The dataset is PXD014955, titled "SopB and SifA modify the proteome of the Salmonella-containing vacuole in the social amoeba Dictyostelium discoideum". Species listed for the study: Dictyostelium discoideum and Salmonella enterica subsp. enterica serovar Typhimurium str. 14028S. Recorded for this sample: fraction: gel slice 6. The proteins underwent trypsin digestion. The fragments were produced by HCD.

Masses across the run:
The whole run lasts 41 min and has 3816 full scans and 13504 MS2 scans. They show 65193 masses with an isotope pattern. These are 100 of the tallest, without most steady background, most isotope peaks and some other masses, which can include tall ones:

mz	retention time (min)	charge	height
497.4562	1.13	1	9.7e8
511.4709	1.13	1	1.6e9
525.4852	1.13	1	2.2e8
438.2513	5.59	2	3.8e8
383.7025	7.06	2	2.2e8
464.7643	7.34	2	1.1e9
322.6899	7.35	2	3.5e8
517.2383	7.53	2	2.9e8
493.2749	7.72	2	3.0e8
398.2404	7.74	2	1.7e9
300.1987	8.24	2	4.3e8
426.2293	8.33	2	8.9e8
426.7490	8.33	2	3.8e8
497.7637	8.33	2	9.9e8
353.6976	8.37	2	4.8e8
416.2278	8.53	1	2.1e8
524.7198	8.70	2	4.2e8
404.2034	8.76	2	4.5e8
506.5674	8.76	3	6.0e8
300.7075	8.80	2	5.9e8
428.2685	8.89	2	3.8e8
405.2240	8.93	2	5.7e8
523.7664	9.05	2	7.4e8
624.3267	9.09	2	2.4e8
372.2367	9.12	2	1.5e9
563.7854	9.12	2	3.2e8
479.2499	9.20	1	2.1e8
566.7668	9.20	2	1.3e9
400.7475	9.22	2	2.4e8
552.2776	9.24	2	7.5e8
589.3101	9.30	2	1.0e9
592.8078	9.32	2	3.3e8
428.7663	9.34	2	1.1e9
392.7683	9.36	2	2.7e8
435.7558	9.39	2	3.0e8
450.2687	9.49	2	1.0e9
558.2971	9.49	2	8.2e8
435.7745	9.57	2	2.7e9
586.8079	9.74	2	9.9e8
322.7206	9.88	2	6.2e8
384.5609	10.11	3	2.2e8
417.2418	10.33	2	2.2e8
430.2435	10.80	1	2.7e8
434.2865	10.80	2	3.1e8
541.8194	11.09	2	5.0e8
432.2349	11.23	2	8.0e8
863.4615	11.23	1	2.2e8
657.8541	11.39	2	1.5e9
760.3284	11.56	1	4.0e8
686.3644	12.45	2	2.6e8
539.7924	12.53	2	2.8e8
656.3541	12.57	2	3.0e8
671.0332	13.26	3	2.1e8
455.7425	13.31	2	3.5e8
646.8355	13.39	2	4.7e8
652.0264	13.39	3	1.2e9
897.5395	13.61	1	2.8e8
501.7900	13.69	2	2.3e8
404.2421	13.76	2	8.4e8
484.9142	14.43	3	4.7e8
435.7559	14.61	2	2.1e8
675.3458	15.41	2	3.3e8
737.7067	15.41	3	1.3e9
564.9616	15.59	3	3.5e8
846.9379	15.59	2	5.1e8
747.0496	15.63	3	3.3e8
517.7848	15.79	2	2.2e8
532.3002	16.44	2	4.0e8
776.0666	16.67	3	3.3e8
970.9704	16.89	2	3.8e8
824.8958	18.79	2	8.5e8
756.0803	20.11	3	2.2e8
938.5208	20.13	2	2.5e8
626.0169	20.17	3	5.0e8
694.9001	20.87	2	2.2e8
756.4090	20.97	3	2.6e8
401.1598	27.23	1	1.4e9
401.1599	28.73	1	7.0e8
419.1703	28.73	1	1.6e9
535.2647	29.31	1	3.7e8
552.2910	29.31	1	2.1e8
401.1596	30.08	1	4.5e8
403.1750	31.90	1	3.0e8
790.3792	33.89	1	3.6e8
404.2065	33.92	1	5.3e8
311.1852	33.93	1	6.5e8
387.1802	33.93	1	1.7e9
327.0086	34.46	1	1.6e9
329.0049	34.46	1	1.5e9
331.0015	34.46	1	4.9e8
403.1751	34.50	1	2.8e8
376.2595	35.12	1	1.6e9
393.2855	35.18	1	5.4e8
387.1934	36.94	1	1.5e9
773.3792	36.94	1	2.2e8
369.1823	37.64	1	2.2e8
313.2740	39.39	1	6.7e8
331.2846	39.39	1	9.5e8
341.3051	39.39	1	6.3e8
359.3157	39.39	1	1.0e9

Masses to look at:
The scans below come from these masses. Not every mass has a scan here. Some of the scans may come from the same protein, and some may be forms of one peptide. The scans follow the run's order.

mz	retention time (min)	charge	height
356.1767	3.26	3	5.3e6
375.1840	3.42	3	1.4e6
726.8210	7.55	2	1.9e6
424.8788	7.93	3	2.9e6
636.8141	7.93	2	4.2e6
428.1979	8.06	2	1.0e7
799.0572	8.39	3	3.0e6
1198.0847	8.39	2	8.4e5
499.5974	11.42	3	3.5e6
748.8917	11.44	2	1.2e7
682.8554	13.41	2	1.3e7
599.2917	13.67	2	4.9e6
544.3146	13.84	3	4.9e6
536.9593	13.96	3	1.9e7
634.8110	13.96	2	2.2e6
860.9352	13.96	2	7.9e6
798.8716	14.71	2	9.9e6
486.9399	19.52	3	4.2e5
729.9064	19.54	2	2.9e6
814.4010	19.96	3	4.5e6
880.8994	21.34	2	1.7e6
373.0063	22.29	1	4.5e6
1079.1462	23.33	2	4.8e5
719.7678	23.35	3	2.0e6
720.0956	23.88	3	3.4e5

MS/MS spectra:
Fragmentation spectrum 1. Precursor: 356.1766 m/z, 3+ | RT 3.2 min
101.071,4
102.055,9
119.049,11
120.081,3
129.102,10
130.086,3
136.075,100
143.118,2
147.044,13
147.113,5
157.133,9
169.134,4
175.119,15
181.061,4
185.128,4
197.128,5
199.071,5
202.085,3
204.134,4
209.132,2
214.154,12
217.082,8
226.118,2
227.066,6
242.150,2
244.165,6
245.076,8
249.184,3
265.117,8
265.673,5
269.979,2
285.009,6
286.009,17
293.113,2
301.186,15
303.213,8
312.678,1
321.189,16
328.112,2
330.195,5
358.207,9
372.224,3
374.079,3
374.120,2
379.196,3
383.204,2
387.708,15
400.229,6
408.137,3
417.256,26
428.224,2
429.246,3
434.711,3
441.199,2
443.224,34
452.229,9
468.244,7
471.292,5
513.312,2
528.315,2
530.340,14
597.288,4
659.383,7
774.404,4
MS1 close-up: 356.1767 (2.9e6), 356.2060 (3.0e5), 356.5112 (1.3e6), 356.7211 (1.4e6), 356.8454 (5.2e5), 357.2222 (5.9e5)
Matched peaks: y1 +R at 175.119, y2 +K at 303.213, y3 +N at 417.256, y3^2+ at 209.132, y4 +I at 530.340, y4^2+ at 265.673, y5 +E at 659.383, y5^2+ at 330.195, y6 +D at 774.404, y6^2+ at 387.708, y7^2+ +E at 452.229, b2 +YE at 293.113, b3 +D at 408.137, y3-NH3 at 400.229, y4-NH3 at 513.312, y5-H2O^2+ at 321.189, y6-NH3^2+ at 379.196, y7-H2O^2+ at 443.224, a2 at 265.117, internal-ED-CO at 217.082, internal-ED-H2O at 227.066, internal-ED at 245.076, internal-EDE at 374.120, immonium E at 102.055, immonium Y at 136.075
Top hit: YEDEINKR
Confidence: 0.99
Lower-ranked matches: none close
From: Keratin, type II cytoskeletal 1 (KRT1, P04264, Homo sapiens) (or a close relative), a common contaminant

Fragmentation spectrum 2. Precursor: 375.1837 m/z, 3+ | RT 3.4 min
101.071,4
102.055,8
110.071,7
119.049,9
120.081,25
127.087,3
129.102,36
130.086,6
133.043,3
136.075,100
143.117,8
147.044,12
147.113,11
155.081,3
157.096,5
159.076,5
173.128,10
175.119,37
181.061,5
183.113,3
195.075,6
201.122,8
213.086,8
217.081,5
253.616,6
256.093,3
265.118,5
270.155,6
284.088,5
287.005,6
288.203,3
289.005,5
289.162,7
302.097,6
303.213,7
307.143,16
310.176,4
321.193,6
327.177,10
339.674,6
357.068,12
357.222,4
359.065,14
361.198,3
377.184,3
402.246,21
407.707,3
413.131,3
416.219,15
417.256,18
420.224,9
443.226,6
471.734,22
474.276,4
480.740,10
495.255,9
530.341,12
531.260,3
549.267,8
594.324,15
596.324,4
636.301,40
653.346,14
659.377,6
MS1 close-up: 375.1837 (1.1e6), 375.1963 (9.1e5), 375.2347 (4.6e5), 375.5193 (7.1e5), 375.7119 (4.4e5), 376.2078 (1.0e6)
Compared with scan 1, the neutral mass is about 57.02 Da heavier. The peaks in common include that scan's y1, y2, y3, y4 and y5. Moved by the same mass, divided by the ion's charge: that scan's y6^2+ to 416.219, y7^2+ to 480.740.
Matched peaks: y1 +R at 175.119, y2 +K at 303.213, y3 +N at 417.256, y4 +I at 530.341, y5 +E at 659.377, y6^2+ +D(cam) at 416.219, y7^2+ +E at 480.740, y5-H2O^2+ at 321.193, y6-NH3^2+ at 407.707, y7-H2O^2+ at 471.734, a2 at 265.118, immonium E at 102.055, immonium Y at 136.075
Top hit: YED(cam)EINKR
Confidence: 0.65
Lower-ranked matches: YEDE(cam)INKR (prob. 0.10); other (prob. 0.25)
Same sequence; the site is what is uncertain.
From: Keratin, type II cytoskeletal 1 (KRT1, P04264, Homo sapiens) (or a close relative), a common contaminant, if the peptide is right

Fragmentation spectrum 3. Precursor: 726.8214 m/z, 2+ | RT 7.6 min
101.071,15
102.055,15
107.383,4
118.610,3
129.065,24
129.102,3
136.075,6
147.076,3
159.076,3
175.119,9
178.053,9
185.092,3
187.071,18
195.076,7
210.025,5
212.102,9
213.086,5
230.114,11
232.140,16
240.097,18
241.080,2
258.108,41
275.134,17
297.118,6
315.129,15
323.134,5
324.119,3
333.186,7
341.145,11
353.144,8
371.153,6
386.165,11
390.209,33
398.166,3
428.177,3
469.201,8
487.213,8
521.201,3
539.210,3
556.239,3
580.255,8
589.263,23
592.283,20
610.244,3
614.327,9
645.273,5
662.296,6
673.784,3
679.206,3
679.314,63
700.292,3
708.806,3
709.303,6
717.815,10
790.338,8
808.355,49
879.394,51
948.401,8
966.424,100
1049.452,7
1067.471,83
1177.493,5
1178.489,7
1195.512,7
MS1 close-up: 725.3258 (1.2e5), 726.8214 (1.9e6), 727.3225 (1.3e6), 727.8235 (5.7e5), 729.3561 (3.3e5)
Matched peaks: y1 +R at 175.119, y2 +G at 232.140, y3 +T at 333.186, y4 +G at 390.209, y10 at 1067.471, y13^2+ +AGQ at 662.296, b3 +EAG at 258.108, b4 +Q at 386.165, b9 at 948.401, y10-H2O at 1049.452, y11-NH3 at 1178.489, y11-H2O^2+ at 589.263, b3-H2O at 240.097, a1 at 102.055, a3 at 230.114, precursor-H2O^2+ at 717.815, immonium Q at 101.071, immonium Y at 136.075
Top hit: EAGQGVNEYDGTGR
Confidence: 0.85
Lower-ranked matches: other (prob. 0.15)
From: Nuclease (G1E65_24945, A0A3Y0KH10, Salmonella enterica)

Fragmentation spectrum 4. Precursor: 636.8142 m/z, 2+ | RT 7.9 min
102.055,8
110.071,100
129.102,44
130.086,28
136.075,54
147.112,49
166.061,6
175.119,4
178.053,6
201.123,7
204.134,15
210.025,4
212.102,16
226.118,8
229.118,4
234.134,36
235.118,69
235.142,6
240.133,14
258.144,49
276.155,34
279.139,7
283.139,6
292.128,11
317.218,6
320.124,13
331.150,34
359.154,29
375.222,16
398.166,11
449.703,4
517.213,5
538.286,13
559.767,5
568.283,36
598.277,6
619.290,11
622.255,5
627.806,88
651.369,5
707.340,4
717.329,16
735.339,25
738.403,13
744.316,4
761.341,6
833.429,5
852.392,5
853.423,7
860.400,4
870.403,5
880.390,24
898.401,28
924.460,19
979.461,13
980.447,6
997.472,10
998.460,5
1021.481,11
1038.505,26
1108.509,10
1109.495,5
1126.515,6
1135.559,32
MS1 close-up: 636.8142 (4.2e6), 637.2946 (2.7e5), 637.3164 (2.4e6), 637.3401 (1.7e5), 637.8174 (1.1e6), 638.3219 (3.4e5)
Matched peaks: y1 +K at 147.112, y2 +E at 276.155, y3 +V at 375.222, y4 +Y at 538.286, y5 +L at 651.369, y6 +S at 738.403, y7 +D at 853.423, y8 +A at 924.460, y9 +N at 1038.505, y10 +P at 1135.559, y10^2+ at 568.283, b2 +HP at 235.118, b6 at 622.255, b7 +L at 735.339, b8 +Y at 898.401, b8^2+ at 449.703, b9 +V at 997.472, b10 +E at 1126.515, y1-H2O at 129.102, y1-NH3 at 130.086, y2-H2O at 258.144, y9-NH3 at 1021.481, y10-NH3^2+ at 559.767, b3-H2O at 331.150, b5-H2O at 517.213, b7-H2O at 717.329, b8-H2O at 880.390, b9-H2O at 979.461, b9-NH3 at 980.447, b10-H2O at 1108.509, b10-NH3 at 1109.495, a7 at 707.340, a8 at 870.403, precursor-H2O^2+ at 627.806, internal-SL at 201.123, internal-PN at 212.102, internal-VE at 229.118, internal-PNA at 283.139, internal-PNAD at 398.166, internal-PNADSL at 598.277, immonium E at 102.055, immonium H at 110.071, immonium Y at 136.075
Top hit: HPNADSLYVEK
Confidence: 0.99
Lower-ranked matches: none close
From: Endothelial monocyte-activating polypeptide II pro-EMAP II family protein (DDB_G0291926, Q54DX3)

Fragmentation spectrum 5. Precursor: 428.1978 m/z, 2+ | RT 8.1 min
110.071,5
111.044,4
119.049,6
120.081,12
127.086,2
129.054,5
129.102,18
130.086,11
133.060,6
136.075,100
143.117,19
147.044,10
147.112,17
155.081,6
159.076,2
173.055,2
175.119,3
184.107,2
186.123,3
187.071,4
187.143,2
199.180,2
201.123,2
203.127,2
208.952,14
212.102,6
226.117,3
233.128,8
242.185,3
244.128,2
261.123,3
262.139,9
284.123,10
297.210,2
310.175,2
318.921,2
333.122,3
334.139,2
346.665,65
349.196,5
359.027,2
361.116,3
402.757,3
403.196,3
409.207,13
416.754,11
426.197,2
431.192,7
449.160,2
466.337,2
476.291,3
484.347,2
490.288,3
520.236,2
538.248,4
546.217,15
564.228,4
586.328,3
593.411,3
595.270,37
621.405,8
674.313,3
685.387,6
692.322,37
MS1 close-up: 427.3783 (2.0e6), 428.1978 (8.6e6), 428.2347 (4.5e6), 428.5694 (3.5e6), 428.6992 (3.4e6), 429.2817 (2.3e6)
Matched peaks: y1 +K at 147.112, y2 +D at 262.139, y3 +F at 409.207, y4 +E at 538.248, y5 +G at 595.270, y6 +P at 692.322, y6^2+ at 346.665, b2 +YP at 261.123, y1-H2O at 129.102, y1-NH3 at 130.086, y2-H2O at 244.128, y4-H2O at 520.236, y6-H2O at 674.313, a2 at 233.128, internal-PG-CO at 127.086, internal-PG at 155.081, internal-GE-CO at 159.076, internal-GE at 187.071, internal-PGE at 284.123, internal-GEF at 334.139, internal-PGEF at 431.192, internal-PGEFD at 546.217, immonium F at 120.081, immonium Y at 136.075
Top hit: YPGEFDK
Confidence: 0.95
Lower-ranked matches: none close
From: Endothelial monocyte-activating polypeptide II pro-EMAP II family protein (DDB_G0291926, Q54DX3)

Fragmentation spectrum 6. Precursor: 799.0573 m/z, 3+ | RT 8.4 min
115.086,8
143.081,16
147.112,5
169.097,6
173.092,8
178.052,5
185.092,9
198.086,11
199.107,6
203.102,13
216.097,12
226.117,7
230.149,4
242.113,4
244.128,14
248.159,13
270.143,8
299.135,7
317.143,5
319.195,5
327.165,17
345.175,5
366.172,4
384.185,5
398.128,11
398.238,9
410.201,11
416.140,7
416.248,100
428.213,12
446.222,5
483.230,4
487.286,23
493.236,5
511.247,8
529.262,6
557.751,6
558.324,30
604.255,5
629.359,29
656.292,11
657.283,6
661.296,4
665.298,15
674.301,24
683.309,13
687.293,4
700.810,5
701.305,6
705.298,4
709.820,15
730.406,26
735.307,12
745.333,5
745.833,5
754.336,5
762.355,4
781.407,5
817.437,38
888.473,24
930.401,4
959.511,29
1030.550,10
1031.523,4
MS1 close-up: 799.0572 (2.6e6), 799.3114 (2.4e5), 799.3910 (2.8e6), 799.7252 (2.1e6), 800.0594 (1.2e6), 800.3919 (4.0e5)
Matched peaks: y1 +K at 147.112, y2 +T at 248.159, y3 +A at 319.195, y4 +P at 416.248, y5 +A at 487.286, y6 +A at 558.324, y7 +A at 629.359, y8 +T at 730.406, y9 +S at 817.437, y10 +A at 888.473, y11 +A at 959.511, y12 +A at 1030.550, b2 +AA at 143.081, b3 +T at 244.128, b4 +T at 345.175, b5 +T at 446.222, b8 +TNT at 762.355, y2-H2O at 230.149, y4-H2O at 398.238, b3-H2O at 226.117, b4-H2O at 327.165, b5-H2O at 428.213, b6-H2O at 529.262, b8-NH3 at 745.333, a2 at 115.086, internal-AP at 169.097, internal-AT at 173.092, internal-TT-H2O at 185.092, internal-TN-H2O at 198.086, internal-TT at 203.102, internal-TN at 216.097, internal-PAT at 270.143, internal-TTN-H2O at 299.135, internal-TTN at 317.143
Top hit: AATTTTNTDATTNTAAASTAAAPATK
Confidence: 0.99
Lower-ranked matches: none close
From: RNA-binding region RNP-1 domain-containing protein (DDB_G0284167, Q54Q30)

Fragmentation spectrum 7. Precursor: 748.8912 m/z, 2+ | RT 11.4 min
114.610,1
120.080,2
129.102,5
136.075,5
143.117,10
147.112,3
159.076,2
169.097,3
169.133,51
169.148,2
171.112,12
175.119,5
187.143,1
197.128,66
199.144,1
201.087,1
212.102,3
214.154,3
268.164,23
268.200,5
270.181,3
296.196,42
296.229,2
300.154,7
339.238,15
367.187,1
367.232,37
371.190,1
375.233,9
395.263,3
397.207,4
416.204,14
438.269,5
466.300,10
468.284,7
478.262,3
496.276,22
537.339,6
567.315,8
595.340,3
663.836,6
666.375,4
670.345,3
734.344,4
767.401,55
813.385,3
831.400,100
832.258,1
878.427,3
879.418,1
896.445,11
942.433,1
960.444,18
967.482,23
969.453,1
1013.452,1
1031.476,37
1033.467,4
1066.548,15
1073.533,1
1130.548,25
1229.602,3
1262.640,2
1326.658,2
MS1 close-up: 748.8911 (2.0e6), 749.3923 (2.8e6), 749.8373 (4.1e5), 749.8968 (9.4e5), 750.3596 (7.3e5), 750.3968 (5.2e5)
Matched peaks: y1 +R at 175.119, y3 +IS at 375.233, y6 +PM(ox)D at 734.344, y7 +P at 831.400, y7^2+ at 416.204, y8 +E at 960.444, y9 +A at 1031.476, y10 +V at 1130.548, y11 +V at 1229.602, y12 +P at 1326.658, y12^2+ at 663.836, b2 +VA at 171.112, b3 +P at 268.164, b4 +V at 367.232, b5 +V at 466.300, b6 +A at 537.339, b7 +E at 666.375, y6-CH4SO at 670.345, y7-CH4SO at 767.401, y7-H2O at 813.385, y8-CH4SO at 896.445, y8-H2O at 942.433, y9-CH4SO at 967.482, y10-CH4SO at 1066.548, a2 at 143.117, a4 at 339.238, internal-AP at 169.097, internal-PV-CO at 169.133, internal-PV at 197.128, internal-VV at 199.144, internal-AE at 201.087, internal-VVA at 270.181, internal-PVV at 296.196, internal-VAE at 300.154, internal-VAEP at 397.207, internal-PVVAE at 496.276
Top hit: VAPVVAEPPM(ox)DISR
Confidence: 0.99
Lower-ranked matches: none close
From: Endothelial monocyte-activating polypeptide II pro-EMAP II family protein (DDB_G0291926, Q54DX3)

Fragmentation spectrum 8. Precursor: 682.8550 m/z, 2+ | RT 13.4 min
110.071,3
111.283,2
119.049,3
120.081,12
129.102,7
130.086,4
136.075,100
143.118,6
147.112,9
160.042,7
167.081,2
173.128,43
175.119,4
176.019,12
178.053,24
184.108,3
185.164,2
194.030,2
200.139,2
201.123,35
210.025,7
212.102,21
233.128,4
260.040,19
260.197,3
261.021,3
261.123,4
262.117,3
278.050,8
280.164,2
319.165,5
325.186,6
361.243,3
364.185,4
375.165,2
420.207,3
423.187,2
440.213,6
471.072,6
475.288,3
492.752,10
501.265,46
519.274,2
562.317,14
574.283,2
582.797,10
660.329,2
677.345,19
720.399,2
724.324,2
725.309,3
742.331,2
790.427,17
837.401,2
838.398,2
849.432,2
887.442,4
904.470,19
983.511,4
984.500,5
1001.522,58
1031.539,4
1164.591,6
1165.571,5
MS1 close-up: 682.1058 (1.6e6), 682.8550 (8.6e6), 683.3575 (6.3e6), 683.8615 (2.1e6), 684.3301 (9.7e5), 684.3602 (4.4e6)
Matched peaks: y1 +K at 147.112, y2 +L at 260.197, y3 +T at 361.243, y4 +N at 475.288, y5 +S at 562.317, y6 +D at 677.345, y7 +I at 790.427, y8 +N at 904.470, y9 +P at 1001.522, y9^2+ at 501.265, y10 +Y at 1164.591, y10^2+ at 582.797, b2 +SL at 201.123, b3 +Y at 364.185, y1-H2O at 129.102, y1-NH3 at 130.086, y8-NH3 at 887.442, y9-H2O at 983.511, y9-NH3 at 984.500, y9-NH3^2+ at 492.752, y10-NH3^2+ at 574.283, a2 at 173.128, internal-PN-CO at 184.108, internal-PN at 212.102, internal-YP-CO at 233.128, internal-YP at 261.123, internal-PNI at 325.186, internal-YPN at 375.165, internal-PNID at 440.213, immonium Y at 136.075
Top hit: SLYPNIDSNTLK
Confidence: 0.99
Lower-ranked matches: none close
From: Endothelial monocyte-activating polypeptide II pro-EMAP II family protein (DDB_G0291926, Q54DX3)

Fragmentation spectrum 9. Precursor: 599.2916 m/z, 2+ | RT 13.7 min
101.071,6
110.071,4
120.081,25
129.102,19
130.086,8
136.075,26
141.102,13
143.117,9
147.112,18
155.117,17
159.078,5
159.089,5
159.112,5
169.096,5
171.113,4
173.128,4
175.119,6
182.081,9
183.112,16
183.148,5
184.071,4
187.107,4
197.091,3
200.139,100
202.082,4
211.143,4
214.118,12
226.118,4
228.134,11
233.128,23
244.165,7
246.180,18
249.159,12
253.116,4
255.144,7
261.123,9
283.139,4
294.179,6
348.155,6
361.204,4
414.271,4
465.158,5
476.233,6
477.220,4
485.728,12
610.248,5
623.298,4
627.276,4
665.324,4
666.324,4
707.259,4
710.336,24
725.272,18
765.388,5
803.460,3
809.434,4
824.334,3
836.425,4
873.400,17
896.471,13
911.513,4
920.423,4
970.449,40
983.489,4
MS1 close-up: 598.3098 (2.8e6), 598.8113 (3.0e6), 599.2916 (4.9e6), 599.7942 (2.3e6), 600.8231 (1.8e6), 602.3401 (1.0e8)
Matched peaks: y1 +K at 147.112, y2 +V at 246.180, y3 +D at 361.204, y4 +D at 476.233, y5 +F at 623.298, y6 +S at 710.336, y7 +Y at 873.400, y8 +P at 970.449, y8^2+ at 485.728, b2 +NI at 228.134, y1-H2O at 129.102, y1-NH3 at 130.086, a2 at 200.139, internal-IP-CO at 183.148, internal-IP at 211.143, internal-PY-CO at 233.128, internal-PY at 261.123, internal-PYS at 348.155, internal-SFDD at 465.158, internal-PYSFD at 610.248, internal-PYSFDD at 725.272, immonium F at 120.081, immonium Y at 136.075
Top hit: NIPYSFDDVK
Confidence: 0.99
Lower-ranked matches: none close
From: RNA-binding region RNP-1 domain-containing protein (DDB_G0284167, Q54Q30)

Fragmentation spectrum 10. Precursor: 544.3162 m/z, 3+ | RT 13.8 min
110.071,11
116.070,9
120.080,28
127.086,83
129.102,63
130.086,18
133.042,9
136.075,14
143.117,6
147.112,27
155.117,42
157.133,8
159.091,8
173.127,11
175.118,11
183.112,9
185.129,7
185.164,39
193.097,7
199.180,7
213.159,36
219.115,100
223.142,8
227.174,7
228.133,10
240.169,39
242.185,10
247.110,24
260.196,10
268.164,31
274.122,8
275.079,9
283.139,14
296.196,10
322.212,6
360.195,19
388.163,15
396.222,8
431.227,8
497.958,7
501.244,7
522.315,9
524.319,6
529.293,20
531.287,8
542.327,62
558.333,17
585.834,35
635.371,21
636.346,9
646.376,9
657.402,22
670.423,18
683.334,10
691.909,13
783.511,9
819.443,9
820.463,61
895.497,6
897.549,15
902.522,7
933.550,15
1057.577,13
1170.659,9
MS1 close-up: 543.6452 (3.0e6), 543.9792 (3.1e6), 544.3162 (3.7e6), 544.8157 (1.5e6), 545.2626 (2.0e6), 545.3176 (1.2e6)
Matched peaks: y1 +K at 147.112, y2 +L at 260.196, y4^2+ +AN at 223.142, y5 +P at 542.327, y6 +K at 670.423, y7 +L at 783.511, y8 +N at 897.549, y9 +C(cam) at 1057.577, y9^2+ at 529.293, y10 +L at 1170.659, y10^2+ at 585.834, y11^2+ +V at 635.371, y12^2+ +L at 691.909, b2 +M(ox)V at 247.110, b3 +L at 360.195, y1-H2O at 129.102, y1-NH3 at 130.086, y2-H2O at 242.185, b2-CH4SO at 183.112, b3-CH4SO at 296.196, a2 at 219.115, precursor-CH4SO^3+ at 522.315, internal-PAN at 283.139, internal-LC(cam)N at 388.163, internal-PANL at 396.222, internal-LC(cam)NL at 501.244, immonium C(cam) at 133.042
Top hit: M(ox)VLVLC(cam)NLKPANLK isolated at M+2
Confidence: 0.99
Lower-ranked matches: none close
From: Endothelial monocyte-activating polypeptide II pro-EMAP II family protein (DDB_G0291926, Q54DX3)

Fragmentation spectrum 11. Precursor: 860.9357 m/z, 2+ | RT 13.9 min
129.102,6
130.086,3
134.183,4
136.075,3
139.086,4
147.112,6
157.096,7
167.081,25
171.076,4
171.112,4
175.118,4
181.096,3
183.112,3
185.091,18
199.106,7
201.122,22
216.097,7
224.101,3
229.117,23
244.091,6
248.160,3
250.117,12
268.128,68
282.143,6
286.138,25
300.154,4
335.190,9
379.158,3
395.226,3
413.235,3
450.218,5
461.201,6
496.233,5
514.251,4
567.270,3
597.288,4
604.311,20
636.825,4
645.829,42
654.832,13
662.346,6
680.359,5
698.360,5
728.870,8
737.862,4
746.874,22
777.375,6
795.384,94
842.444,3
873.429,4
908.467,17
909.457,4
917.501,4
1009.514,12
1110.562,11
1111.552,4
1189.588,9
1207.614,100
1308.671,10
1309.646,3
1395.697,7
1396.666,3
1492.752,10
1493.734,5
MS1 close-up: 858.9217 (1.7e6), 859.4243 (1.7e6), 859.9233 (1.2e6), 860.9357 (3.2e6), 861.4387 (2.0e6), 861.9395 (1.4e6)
Matched peaks: y1 +K at 147.112, y2 +T at 248.160, y3 +S at 335.190, y4 +D at 450.218, y5 +F at 597.288, y7 +PT at 795.384, y8 +L at 908.467, y9 +T at 1009.514, y10 +T at 1110.562, y11 +P at 1207.614, y11^2+ at 604.311, y12 +T at 1308.671, y12^2+ at 654.832, y13 +S at 1395.697, y14 +P at 1492.752, y14^2+ at 746.874, b2 +VE at 229.117, b5 +PST at 514.251, y1-H2O at 129.102, y1-NH3 at 130.086, y7-H2O at 777.375, y12-H2O^2+ at 645.829, b5-H2O at 496.233, a2 at 201.122, internal-PS-CO at 157.096, internal-PS-H2O at 167.081, internal-TP-CO at 171.112, internal-TP-H2O at 181.096, internal-PS at 185.091, internal-TP at 199.106, internal-PST-H2O at 268.128, internal-TPT-H2O at 282.143, internal-PST at 286.138, internal-TPT at 300.154, internal-PTTL at 413.235, internal-PTFD at 461.201
Top hit: VEPSTPTTLPTFDSTK
Confidence: 0.99
Lower-ranked matches: none close
From: Endothelial monocyte-activating polypeptide II pro-EMAP II family protein (DDB_G0291926, Q54DX3)

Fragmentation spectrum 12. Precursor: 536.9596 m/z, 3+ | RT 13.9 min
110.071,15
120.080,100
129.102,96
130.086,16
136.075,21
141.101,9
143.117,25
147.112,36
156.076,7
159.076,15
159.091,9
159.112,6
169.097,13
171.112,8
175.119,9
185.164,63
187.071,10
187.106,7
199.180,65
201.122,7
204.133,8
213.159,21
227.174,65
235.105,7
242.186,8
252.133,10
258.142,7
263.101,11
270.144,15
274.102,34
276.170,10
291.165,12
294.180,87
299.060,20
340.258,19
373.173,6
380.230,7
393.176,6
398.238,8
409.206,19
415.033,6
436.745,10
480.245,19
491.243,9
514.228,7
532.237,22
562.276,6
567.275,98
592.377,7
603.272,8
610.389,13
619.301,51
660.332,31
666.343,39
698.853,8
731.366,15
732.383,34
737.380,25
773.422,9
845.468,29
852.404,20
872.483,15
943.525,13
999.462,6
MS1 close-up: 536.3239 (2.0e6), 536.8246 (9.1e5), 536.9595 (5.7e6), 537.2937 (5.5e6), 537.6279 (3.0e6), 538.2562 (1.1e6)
Matched peaks: y1 +K at 147.112, y2 +F at 294.180, y3 +D at 409.206, y4 +A at 480.245, y5 +S at 567.275, y6 +V at 666.343, y7 +A at 737.380, y8 +D at 852.404, y13^2+ at 698.853, b2 +VL at 213.159, b6 at 610.389, b8 +FD at 872.483, b8^2+ at 436.745, b9 +A at 943.525, y1-H2O at 129.102, y1-NH3 at 130.086, y2-H2O at 276.170, b6-H2O at 592.377, a2 at 185.164, internal-PA-CO at 141.101, internal-AV-CO at 143.117, internal-SA at 159.076, internal-VS-CO at 159.112, internal-PA at 169.097, internal-AV at 171.112, internal-DA at 187.071, internal-VS at 187.106, internal-FD-CO at 235.105, internal-LK at 242.186, internal-PAT-H2O at 252.133, internal-AVS at 258.142, internal-FD at 263.101, internal-PAT at 270.144, internal-SAD at 274.102, internal-KPAT at 398.238, internal-PATFD at 532.237, internal-PATFDA at 603.272, immonium F at 120.080
Top hit: VLKPATFDAVSADFK
Confidence: 0.99
Lower-ranked matches: none close
From: Endothelial monocyte-activating polypeptide II pro-EMAP II family protein (DDB_G0291926, Q54DX3)

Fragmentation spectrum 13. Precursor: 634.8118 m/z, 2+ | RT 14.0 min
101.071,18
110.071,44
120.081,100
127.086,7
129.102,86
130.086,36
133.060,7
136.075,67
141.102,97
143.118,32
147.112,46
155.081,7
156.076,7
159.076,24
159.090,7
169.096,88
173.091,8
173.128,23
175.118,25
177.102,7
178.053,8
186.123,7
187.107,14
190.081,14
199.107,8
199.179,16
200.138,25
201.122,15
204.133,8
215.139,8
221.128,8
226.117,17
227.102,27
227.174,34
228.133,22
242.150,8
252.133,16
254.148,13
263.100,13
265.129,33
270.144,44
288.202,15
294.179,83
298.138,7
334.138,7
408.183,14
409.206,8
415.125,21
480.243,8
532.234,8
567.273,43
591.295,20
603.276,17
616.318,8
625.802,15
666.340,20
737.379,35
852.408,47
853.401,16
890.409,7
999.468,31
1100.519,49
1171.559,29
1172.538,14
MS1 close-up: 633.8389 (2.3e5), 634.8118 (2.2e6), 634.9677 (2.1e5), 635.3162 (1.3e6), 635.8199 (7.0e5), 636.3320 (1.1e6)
Relative to scan 12, this peptide measures about 340.25 Da lighter. Recurring here: that scan's y1, y2, y3, y4, y5, y6, y7 and y8. Shifted by that mass: that scan's b6 to 270.144 (b3 here), b8 to 532.234 (b5 here), b9 to 603.276 (b6 here).
Matched peaks: y1 +K at 147.112, y2 +F at 294.179, y3 +D at 409.206, y4 +A at 480.243, y5 +S at 567.273, y6 +V at 666.340, y7 +A at 737.379, y8 +D at 852.408, y9 +F at 999.468, y10 +T at 1100.519, y11 +A at 1171.559, b2 +PA at 169.096, b3 +T at 270.144, b5 +FD at 532.234, b6 +A at 603.276, y1-H2O at 129.102, y1-NH3 at 130.086, b3-H2O at 252.133, a2 at 141.102, a3 at 242.150, precursor-H2O^2+ at 625.802, internal-AT-H2O at 155.081, internal-SA at 159.076, internal-AT at 173.091, internal-VS at 187.107, internal-FD at 263.100, internal-FDA at 334.138, immonium F at 120.081
Top hit: PATFDAVSADFK
Confidence: 0.99
Lower-ranked matches: none close
From: Endothelial monocyte-activating polypeptide II pro-EMAP II family protein (DDB_G0291926, Q54DX3)

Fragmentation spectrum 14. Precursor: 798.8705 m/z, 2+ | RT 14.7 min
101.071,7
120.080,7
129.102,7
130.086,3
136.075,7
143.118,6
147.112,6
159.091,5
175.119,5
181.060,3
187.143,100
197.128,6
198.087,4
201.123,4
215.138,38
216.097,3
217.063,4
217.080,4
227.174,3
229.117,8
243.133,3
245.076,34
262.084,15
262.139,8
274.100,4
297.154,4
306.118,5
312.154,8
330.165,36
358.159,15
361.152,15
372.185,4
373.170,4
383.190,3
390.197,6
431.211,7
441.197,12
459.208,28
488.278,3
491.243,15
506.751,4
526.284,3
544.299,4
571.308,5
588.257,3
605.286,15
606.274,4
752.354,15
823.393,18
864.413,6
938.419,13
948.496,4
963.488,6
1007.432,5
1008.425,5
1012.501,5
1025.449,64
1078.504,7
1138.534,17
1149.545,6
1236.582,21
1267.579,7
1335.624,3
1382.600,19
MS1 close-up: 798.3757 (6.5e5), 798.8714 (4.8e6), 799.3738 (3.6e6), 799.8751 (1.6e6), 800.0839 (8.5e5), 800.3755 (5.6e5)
Matched peaks: y1 +K at 147.112, y2 +D at 262.139, y3 +Q at 390.197, y4 +T at 491.243, y5 +N at 605.286, y6 +F at 752.354, y7 +A at 823.393, y8 +D at 938.419, y9 +S at 1025.449, y10 +I at 1138.534, y11 +E at 1267.579, y12 +D at 1382.600, b2 +TL at 215.138, b3 +D at 330.165, b4 +E at 459.208, y1-H2O at 129.102, y1-NH3 at 130.086, y3-H2O at 372.185, y3-NH3 at 373.170, y5-NH3 at 588.257, y9-H2O at 1007.432, y9-NH3 at 1008.425, b2-H2O at 197.128, b3-H2O at 312.154, b4-H2O at 441.197, a2 at 187.143, a4 at 431.211, internal-NT-H2O at 198.087, internal-IS at 201.123, internal-NT at 216.097, internal-DE-CO at 217.080, internal-LD at 229.117, internal-EI at 243.133, internal-DE at 245.076, internal-SDA at 274.100, internal-LDE at 358.159, immonium Q at 101.071, immonium F at 120.080
Top hit: TLDEISDAFNTQDK
Confidence: 0.99
Lower-ranked matches: none close
From: Endothelial monocyte-activating polypeptide II pro-EMAP II family protein (DDB_G0291926, Q54DX3)

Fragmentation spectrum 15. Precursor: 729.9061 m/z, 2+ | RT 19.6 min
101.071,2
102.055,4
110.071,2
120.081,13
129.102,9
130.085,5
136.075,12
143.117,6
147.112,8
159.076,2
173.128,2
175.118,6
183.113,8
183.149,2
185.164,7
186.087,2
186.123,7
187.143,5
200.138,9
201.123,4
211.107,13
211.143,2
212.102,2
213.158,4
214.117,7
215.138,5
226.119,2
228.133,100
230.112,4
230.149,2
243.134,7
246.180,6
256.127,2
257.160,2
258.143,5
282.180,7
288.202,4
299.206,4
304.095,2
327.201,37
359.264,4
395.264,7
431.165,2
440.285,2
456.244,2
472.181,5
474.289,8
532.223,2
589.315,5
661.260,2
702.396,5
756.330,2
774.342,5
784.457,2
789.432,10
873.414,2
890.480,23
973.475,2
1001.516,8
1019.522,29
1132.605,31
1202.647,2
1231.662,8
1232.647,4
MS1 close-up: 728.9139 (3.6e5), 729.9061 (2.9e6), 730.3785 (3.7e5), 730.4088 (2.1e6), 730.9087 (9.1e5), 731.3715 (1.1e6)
Matched peaks: y1 +K at 147.112, y2 +V at 246.180, y3 +I at 359.264, y4 +D at 474.289, y5 +D at 589.315, y6 +L at 702.396, y7 +S at 789.432, y8 +T at 890.480, y9 +E at 1019.522, y10 +L at 1132.605, y11 +V at 1231.662, b2 +LN at 228.133, b3 +V at 327.201, b4 +L at 440.285, y1-H2O at 129.102, y1-NH3 at 130.085, y9-H2O at 1001.516, b2-NH3 at 211.107, a2 at 200.138, a3 at 299.206, internal-SL-CO at 173.128, internal-SL-H2O at 183.113, internal-VL-CO at 185.164, internal-NV-CO at 186.123, internal-SL at 201.123, internal-VL at 213.158, internal-NV at 214.117, internal-LE-CO at 215.138, internal-LE at 243.134, internal-NVLE at 456.244, immonium E at 102.055
Top hit: LNVLETSLDDIVK
Confidence: 0.99
Lower-ranked matches: none close
From: RRM domain-containing protein (DDB_G0285363, Q54NB3)

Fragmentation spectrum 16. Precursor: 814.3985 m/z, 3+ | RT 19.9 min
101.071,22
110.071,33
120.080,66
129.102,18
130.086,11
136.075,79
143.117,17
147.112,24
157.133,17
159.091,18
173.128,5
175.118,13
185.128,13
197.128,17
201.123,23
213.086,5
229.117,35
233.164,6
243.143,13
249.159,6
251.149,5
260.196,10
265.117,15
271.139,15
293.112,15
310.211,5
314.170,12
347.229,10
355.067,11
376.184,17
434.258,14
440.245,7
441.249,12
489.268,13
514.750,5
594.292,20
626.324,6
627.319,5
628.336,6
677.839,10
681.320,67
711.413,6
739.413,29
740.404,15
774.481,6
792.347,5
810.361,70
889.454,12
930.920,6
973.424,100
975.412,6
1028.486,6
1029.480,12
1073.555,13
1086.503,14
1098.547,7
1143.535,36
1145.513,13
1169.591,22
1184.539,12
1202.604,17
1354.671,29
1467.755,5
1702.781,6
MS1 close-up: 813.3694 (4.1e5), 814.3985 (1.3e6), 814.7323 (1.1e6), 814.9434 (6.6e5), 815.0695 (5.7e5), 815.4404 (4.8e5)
Matched peaks: y1 +K at 147.112, y2 +I at 260.196, y3 +S at 347.229, y4 +S at 434.258, y5 +C(cam) at 594.292, y6 +S at 681.320, y7 +E at 810.361, y8 +Y at 973.424, y9 +L at 1086.503, y10 +G at 1143.535, b2 +ID at 229.117, b3 +F at 376.184, b4 +I at 489.268, b6 +LH at 739.413, b9 +PDF at 1098.547, b10 +A at 1169.591, b12 +QG at 1354.671, b12^2+ at 677.839, b13 +L at 1467.755, y1-H2O at 129.102, y1-NH3 at 130.086, y7-H2O at 792.347, a2 at 201.123, a6 at 711.413, internal-PD at 213.086, internal-LH at 251.149, internal-YE-CO at 265.117, internal-YE at 293.112, immonium Q at 101.071, immonium H at 110.071, immonium F at 120.080, immonium Y at 136.075
Top hit: IDFILHPDFAQGLYESC(cam)SSIK isolated at M+1
Confidence: 0.99
Lower-ranked matches: none close
From: Niemann-Pick C1 N-terminal domain-containing protein (DDB_G0291574, Q54ED0)

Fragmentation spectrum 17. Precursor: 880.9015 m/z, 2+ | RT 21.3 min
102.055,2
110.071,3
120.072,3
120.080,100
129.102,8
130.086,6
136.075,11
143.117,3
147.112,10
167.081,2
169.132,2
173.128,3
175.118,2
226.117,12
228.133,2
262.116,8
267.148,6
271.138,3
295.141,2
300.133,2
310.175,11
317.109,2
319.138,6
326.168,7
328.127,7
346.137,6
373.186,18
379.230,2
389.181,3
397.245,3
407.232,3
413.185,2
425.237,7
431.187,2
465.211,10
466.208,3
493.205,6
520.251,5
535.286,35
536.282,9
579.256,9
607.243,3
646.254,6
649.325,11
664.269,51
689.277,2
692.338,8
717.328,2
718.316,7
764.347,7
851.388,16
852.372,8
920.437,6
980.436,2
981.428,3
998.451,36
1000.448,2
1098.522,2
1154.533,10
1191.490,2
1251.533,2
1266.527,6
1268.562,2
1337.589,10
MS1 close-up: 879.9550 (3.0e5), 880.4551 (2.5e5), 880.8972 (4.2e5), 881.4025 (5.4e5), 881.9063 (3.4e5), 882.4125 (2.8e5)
Matched peaks: y1 +K at 147.112, y2 +Y at 310.175, y4 +PQ at 535.286, y5 +N at 649.325, y6 +D at 764.347, y7 +S at 851.388, y8 +F at 998.451, y10 +GV at 1154.533, b3 +(pyro)-QSF at 346.137, b4 +F at 493.205, b5 +N at 607.243, b6 +G at 664.269, y1-H2O at 129.102, y1-NH3 at 130.086, y8-H2O at 980.436, y8-NH3 at 981.428, b3-H2O at 328.127, b6-H2O at 646.254, a4 at 465.211, a5 at 579.256, internal-PQ at 226.117, internal-FN at 262.116, internal-FF-CO at 267.148, internal-NGV at 271.138, internal-FF at 295.141, internal-SDN at 317.109, internal-FNG at 319.138, internal-PQY at 389.181, internal-FFNG at 466.208, immonium F at 120.080, immonium Y at 136.075
Top hit: (pyro)-QSFFNGVFSDNPQYK
Confidence: 0.99
Lower-ranked matches: none close
From: Niemann-Pick C1 N-terminal domain-containing protein (DDB_G0291574, Q54ED0)

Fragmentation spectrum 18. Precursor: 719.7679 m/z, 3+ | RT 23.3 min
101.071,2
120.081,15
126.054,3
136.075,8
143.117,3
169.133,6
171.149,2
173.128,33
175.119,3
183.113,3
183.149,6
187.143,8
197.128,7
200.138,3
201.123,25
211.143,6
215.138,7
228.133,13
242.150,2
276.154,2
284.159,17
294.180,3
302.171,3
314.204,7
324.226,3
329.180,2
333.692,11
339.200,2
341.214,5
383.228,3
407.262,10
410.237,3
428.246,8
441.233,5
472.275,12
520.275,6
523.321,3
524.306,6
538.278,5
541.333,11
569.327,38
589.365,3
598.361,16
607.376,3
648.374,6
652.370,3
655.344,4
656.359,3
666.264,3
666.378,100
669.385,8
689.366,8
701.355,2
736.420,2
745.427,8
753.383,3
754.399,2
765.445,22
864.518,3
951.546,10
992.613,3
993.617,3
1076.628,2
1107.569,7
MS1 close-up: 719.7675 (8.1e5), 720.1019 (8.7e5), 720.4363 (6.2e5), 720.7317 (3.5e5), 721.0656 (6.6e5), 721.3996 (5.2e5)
Matched peaks: y2 +EK at 276.154, y4 +PV at 472.275, y5 +P at 569.327, y6 +P at 666.378, y6^2+ at 333.692, y7 +V at 765.445, y7^2+ at 383.228, y8 +V at 864.518, y9 +S at 951.546, b2 +SI at 201.123, b3 +L at 314.204, b4 +N at 428.246, b5 +I at 541.333, b6 +Q at 669.385, b9 +PLI at 992.613, y6-H2O at 648.374, b2-H2O at 183.113, b4-H2O at 410.237, b5-H2O at 523.321, b5-NH3 at 524.306, b6-NH3 at 652.370, b10-NH3 at 1076.628, a2 at 173.128, internal-VP-CO at 169.133, internal-PL-CO at 183.149, internal-IT-CO at 187.143, internal-VP at 197.128, internal-LN-CO at 200.138, internal-PL at 211.143, internal-IT at 215.138, internal-LN at 228.133, internal-IQ at 242.150, internal-TIS-H2O at 284.159, internal-VPP at 294.180, internal-TIS at 302.171, internal-PLI at 324.226, internal-IQP at 339.200, internal-PPPVE at 520.275, immonium Q at 101.071, b9 iso1 at 993.617
Top hit: SILNIQPLITISVVPPPVEK
Confidence: 0.99
Lower-ranked matches: none close
From: Endothelial monocyte-activating polypeptide II pro-EMAP II family protein (DDB_G0291926, Q54DX3)

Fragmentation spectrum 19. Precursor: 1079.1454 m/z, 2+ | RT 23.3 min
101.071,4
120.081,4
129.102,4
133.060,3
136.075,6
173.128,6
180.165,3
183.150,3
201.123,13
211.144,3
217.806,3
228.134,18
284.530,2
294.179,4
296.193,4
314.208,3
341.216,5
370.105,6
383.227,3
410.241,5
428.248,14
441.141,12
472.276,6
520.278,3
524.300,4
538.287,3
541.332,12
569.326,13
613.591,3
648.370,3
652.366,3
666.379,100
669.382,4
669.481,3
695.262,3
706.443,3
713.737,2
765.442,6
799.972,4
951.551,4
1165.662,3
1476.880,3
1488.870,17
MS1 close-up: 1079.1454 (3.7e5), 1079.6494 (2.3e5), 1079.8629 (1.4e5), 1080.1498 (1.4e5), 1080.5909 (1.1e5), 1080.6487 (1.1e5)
Same neutral mass as scan 18, at another charge and at about the same time. The peaks in common include scan 18's b4, b5, b6, y4, y5, y6, y7 and y9.
Matched peaks: y4 at 472.276, y5 +P at 569.326, y6 +P at 666.379, y7 +V at 765.442, y9 +SV at 951.551, y11 +TI at 1165.662, b2 +SI at 201.123, b3 +L at 314.208, b4 +N at 428.248, b5 +I at 541.332, b6 +Q at 669.382, y1-H2O at 129.102, y6-H2O at 648.370, y15-H2O^2+ at 799.972, b3-H2O at 296.193, b4-H2O at 410.241, b5-NH3 at 524.300, b6-NH3 at 652.366, a2 at 173.128, internal-PL-CO at 183.150, internal-PL at 211.144, internal-LN at 228.134, internal-VPP at 294.179, internal-ILN at 341.216, internal-SVVP at 383.227, internal-PPPVE at 520.278, immonium Q at 101.071
Top hit: SILNIQPLITISVVPPPVEK
Confidence: 0.99
Lower-ranked matches: none close
From: Endothelial monocyte-activating polypeptide II pro-EMAP II family protein (DDB_G0291926, Q54DX3)

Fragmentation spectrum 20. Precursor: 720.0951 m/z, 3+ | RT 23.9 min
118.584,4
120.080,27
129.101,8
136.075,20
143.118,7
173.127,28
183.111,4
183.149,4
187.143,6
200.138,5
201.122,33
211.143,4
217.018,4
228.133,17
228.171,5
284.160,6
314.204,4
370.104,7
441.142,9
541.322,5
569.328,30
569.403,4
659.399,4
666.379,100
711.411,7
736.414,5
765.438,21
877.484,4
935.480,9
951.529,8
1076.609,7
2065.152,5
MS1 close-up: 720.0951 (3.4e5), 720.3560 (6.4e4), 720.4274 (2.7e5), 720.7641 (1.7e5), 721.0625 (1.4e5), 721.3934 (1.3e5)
Compared with scan 18, the neutral mass is about 0.98 Da heavier. Shared peaks include that scan's b2, b3, b5, y5, y6, y7 and y9.
Matched peaks: y5 at 569.328, y6 +P at 666.379, y7 +V at 765.438, y9 +SV at 951.529, b2 +SI at 201.122, b3 +L at 314.204, b5 +NI at 541.322, y1-H2O at 129.101, y4-NH3^2+ at 228.133, b2-H2O at 183.111, b10-H2O at 1076.609, a2 at 173.127, internal-PL-CO at 183.149, internal-PL at 211.143
Top hit: SILNIQ(deam)PLITISVVPPPVEK
Confidence: 0.55
Lower-ranked matches: SILN(deam)IQPLITISVVPPPVEK (prob. 0.30)
From: Endothelial monocyte-activating polypeptide II pro-EMAP II family protein (DDB_G0291926, Q54DX3)

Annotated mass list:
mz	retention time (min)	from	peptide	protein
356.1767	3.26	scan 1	YEDEINKR	KRT1 of Homo sapiens (or a close relative), a contaminant
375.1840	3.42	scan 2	YED(cam)EINKR (uncertain)	KRT1 of Homo sapiens (or a close relative), a contaminant, if the peptide is right
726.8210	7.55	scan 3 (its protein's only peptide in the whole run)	EAGQGVNEYDGTGR	Nuclease (A0A3Y0KH10) (rests on one peptide)
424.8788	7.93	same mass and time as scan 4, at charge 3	HPNADSLYVEK	Endothelial monocyte-activating polypeptide II pro-EMAP II family protein (Q54DX3)
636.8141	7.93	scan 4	HPNADSLYVEK	Endothelial monocyte-activating polypeptide II pro-EMAP II family protein (Q54DX3)
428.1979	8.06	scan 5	YPGEFDK	Endothelial monocyte-activating polypeptide II pro-EMAP II family protein (Q54DX3)
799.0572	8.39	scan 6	AATTTTNTDATTNTAAASTAAAPATK	RNA-binding region RNP-1 domain-containing protein (Q54Q30)
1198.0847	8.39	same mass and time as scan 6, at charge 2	AATTTTNTDATTNTAAASTAAAPATK	RNA-binding region RNP-1 domain-containing protein (Q54Q30)
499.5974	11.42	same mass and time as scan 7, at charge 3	VAPVVAEPPM(ox)DISR	Endothelial monocyte-activating polypeptide II pro-EMAP II family protein (Q54DX3)
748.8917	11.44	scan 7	VAPVVAEPPM(ox)DISR	Endothelial monocyte-activating polypeptide II pro-EMAP II family protein (Q54DX3)
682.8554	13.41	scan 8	SLYPNIDSNTLK	Endothelial monocyte-activating polypeptide II pro-EMAP II family protein (Q54DX3)
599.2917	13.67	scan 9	NIPYSFDDVK	RNA-binding region RNP-1 domain-containing protein (Q54Q30)
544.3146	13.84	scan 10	M(ox)VLVLC(cam)NLKPANLK isolated at M+2	Endothelial monocyte-activating polypeptide II pro-EMAP II family protein (Q54DX3)
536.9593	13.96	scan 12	VLKPATFDAVSADFK	Endothelial monocyte-activating polypeptide II pro-EMAP II family protein (Q54DX3)
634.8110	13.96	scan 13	PATFDAVSADFK	Endothelial monocyte-activating polypeptide II pro-EMAP II family protein (Q54DX3)
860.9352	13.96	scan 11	VEPSTPTTLPTFDSTK	Endothelial monocyte-activating polypeptide II pro-EMAP II family protein (Q54DX3)
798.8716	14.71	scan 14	TLDEISDAFNTQDK	Endothelial monocyte-activating polypeptide II pro-EMAP II family protein (Q54DX3)
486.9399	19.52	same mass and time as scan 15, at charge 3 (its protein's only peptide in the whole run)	LNVLETSLDDIVK	RRM domain-containing protein (Q54NB3) (rests on one peptide)
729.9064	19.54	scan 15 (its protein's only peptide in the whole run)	LNVLETSLDDIVK	RRM domain-containing protein (Q54NB3) (rests on one peptide)
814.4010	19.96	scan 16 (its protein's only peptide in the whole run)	IDFILHPDFAQGLYESC(cam)SSIK isolated at M+1	Niemann-Pick C1 N-terminal domain-containing protein (Q54ED0) (rests on one peptide)
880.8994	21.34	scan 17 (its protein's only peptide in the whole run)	(pyro)-QSFFNGVFSDNPQYK	Niemann-Pick C1 N-terminal domain-containing protein (Q54ED0) (rests on one peptide)
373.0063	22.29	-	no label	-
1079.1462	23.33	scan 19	SILNIQPLITISVVPPPVEK	Endothelial monocyte-activating polypeptide II pro-EMAP II family protein (Q54DX3)
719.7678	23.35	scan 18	SILNIQPLITISVVPPPVEK	Endothelial monocyte-activating polypeptide II pro-EMAP II family protein (Q54DX3)
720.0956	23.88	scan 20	SILNIQ(deam)PLITISVVPPPVEK (uncertain)	Endothelial monocyte-activating polypeptide II pro-EMAP II family protein (Q54DX3)

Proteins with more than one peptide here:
- Scans 4, 5, 7, 8, 10, 11, 12, 13, 14, 18, 19 and 20: 10 peptides of Endothelial monocyte-activating polypeptide II pro-EMAP II family protein (DDB_G0291926, Q54DX3). These scans cover residues 13-28, 43-68, 133-152, 192-205, 219-229, 258-271 and 310-331 of its 363 residues.
- Scans 6 and 9: 2 peptides of RNA-binding region RNP-1 domain-containing protein (DDB_G0284167, Q54Q30). These scans cover residues 153-178 and 206-215 of its 293 residues.
- Scans 16 and 17: 2 peptides of Niemann-Pick C1 N-terminal domain-containing protein (DDB_G0291574, Q54ED0). These scans cover residues 136-156 and 171-185 of its 243 residues.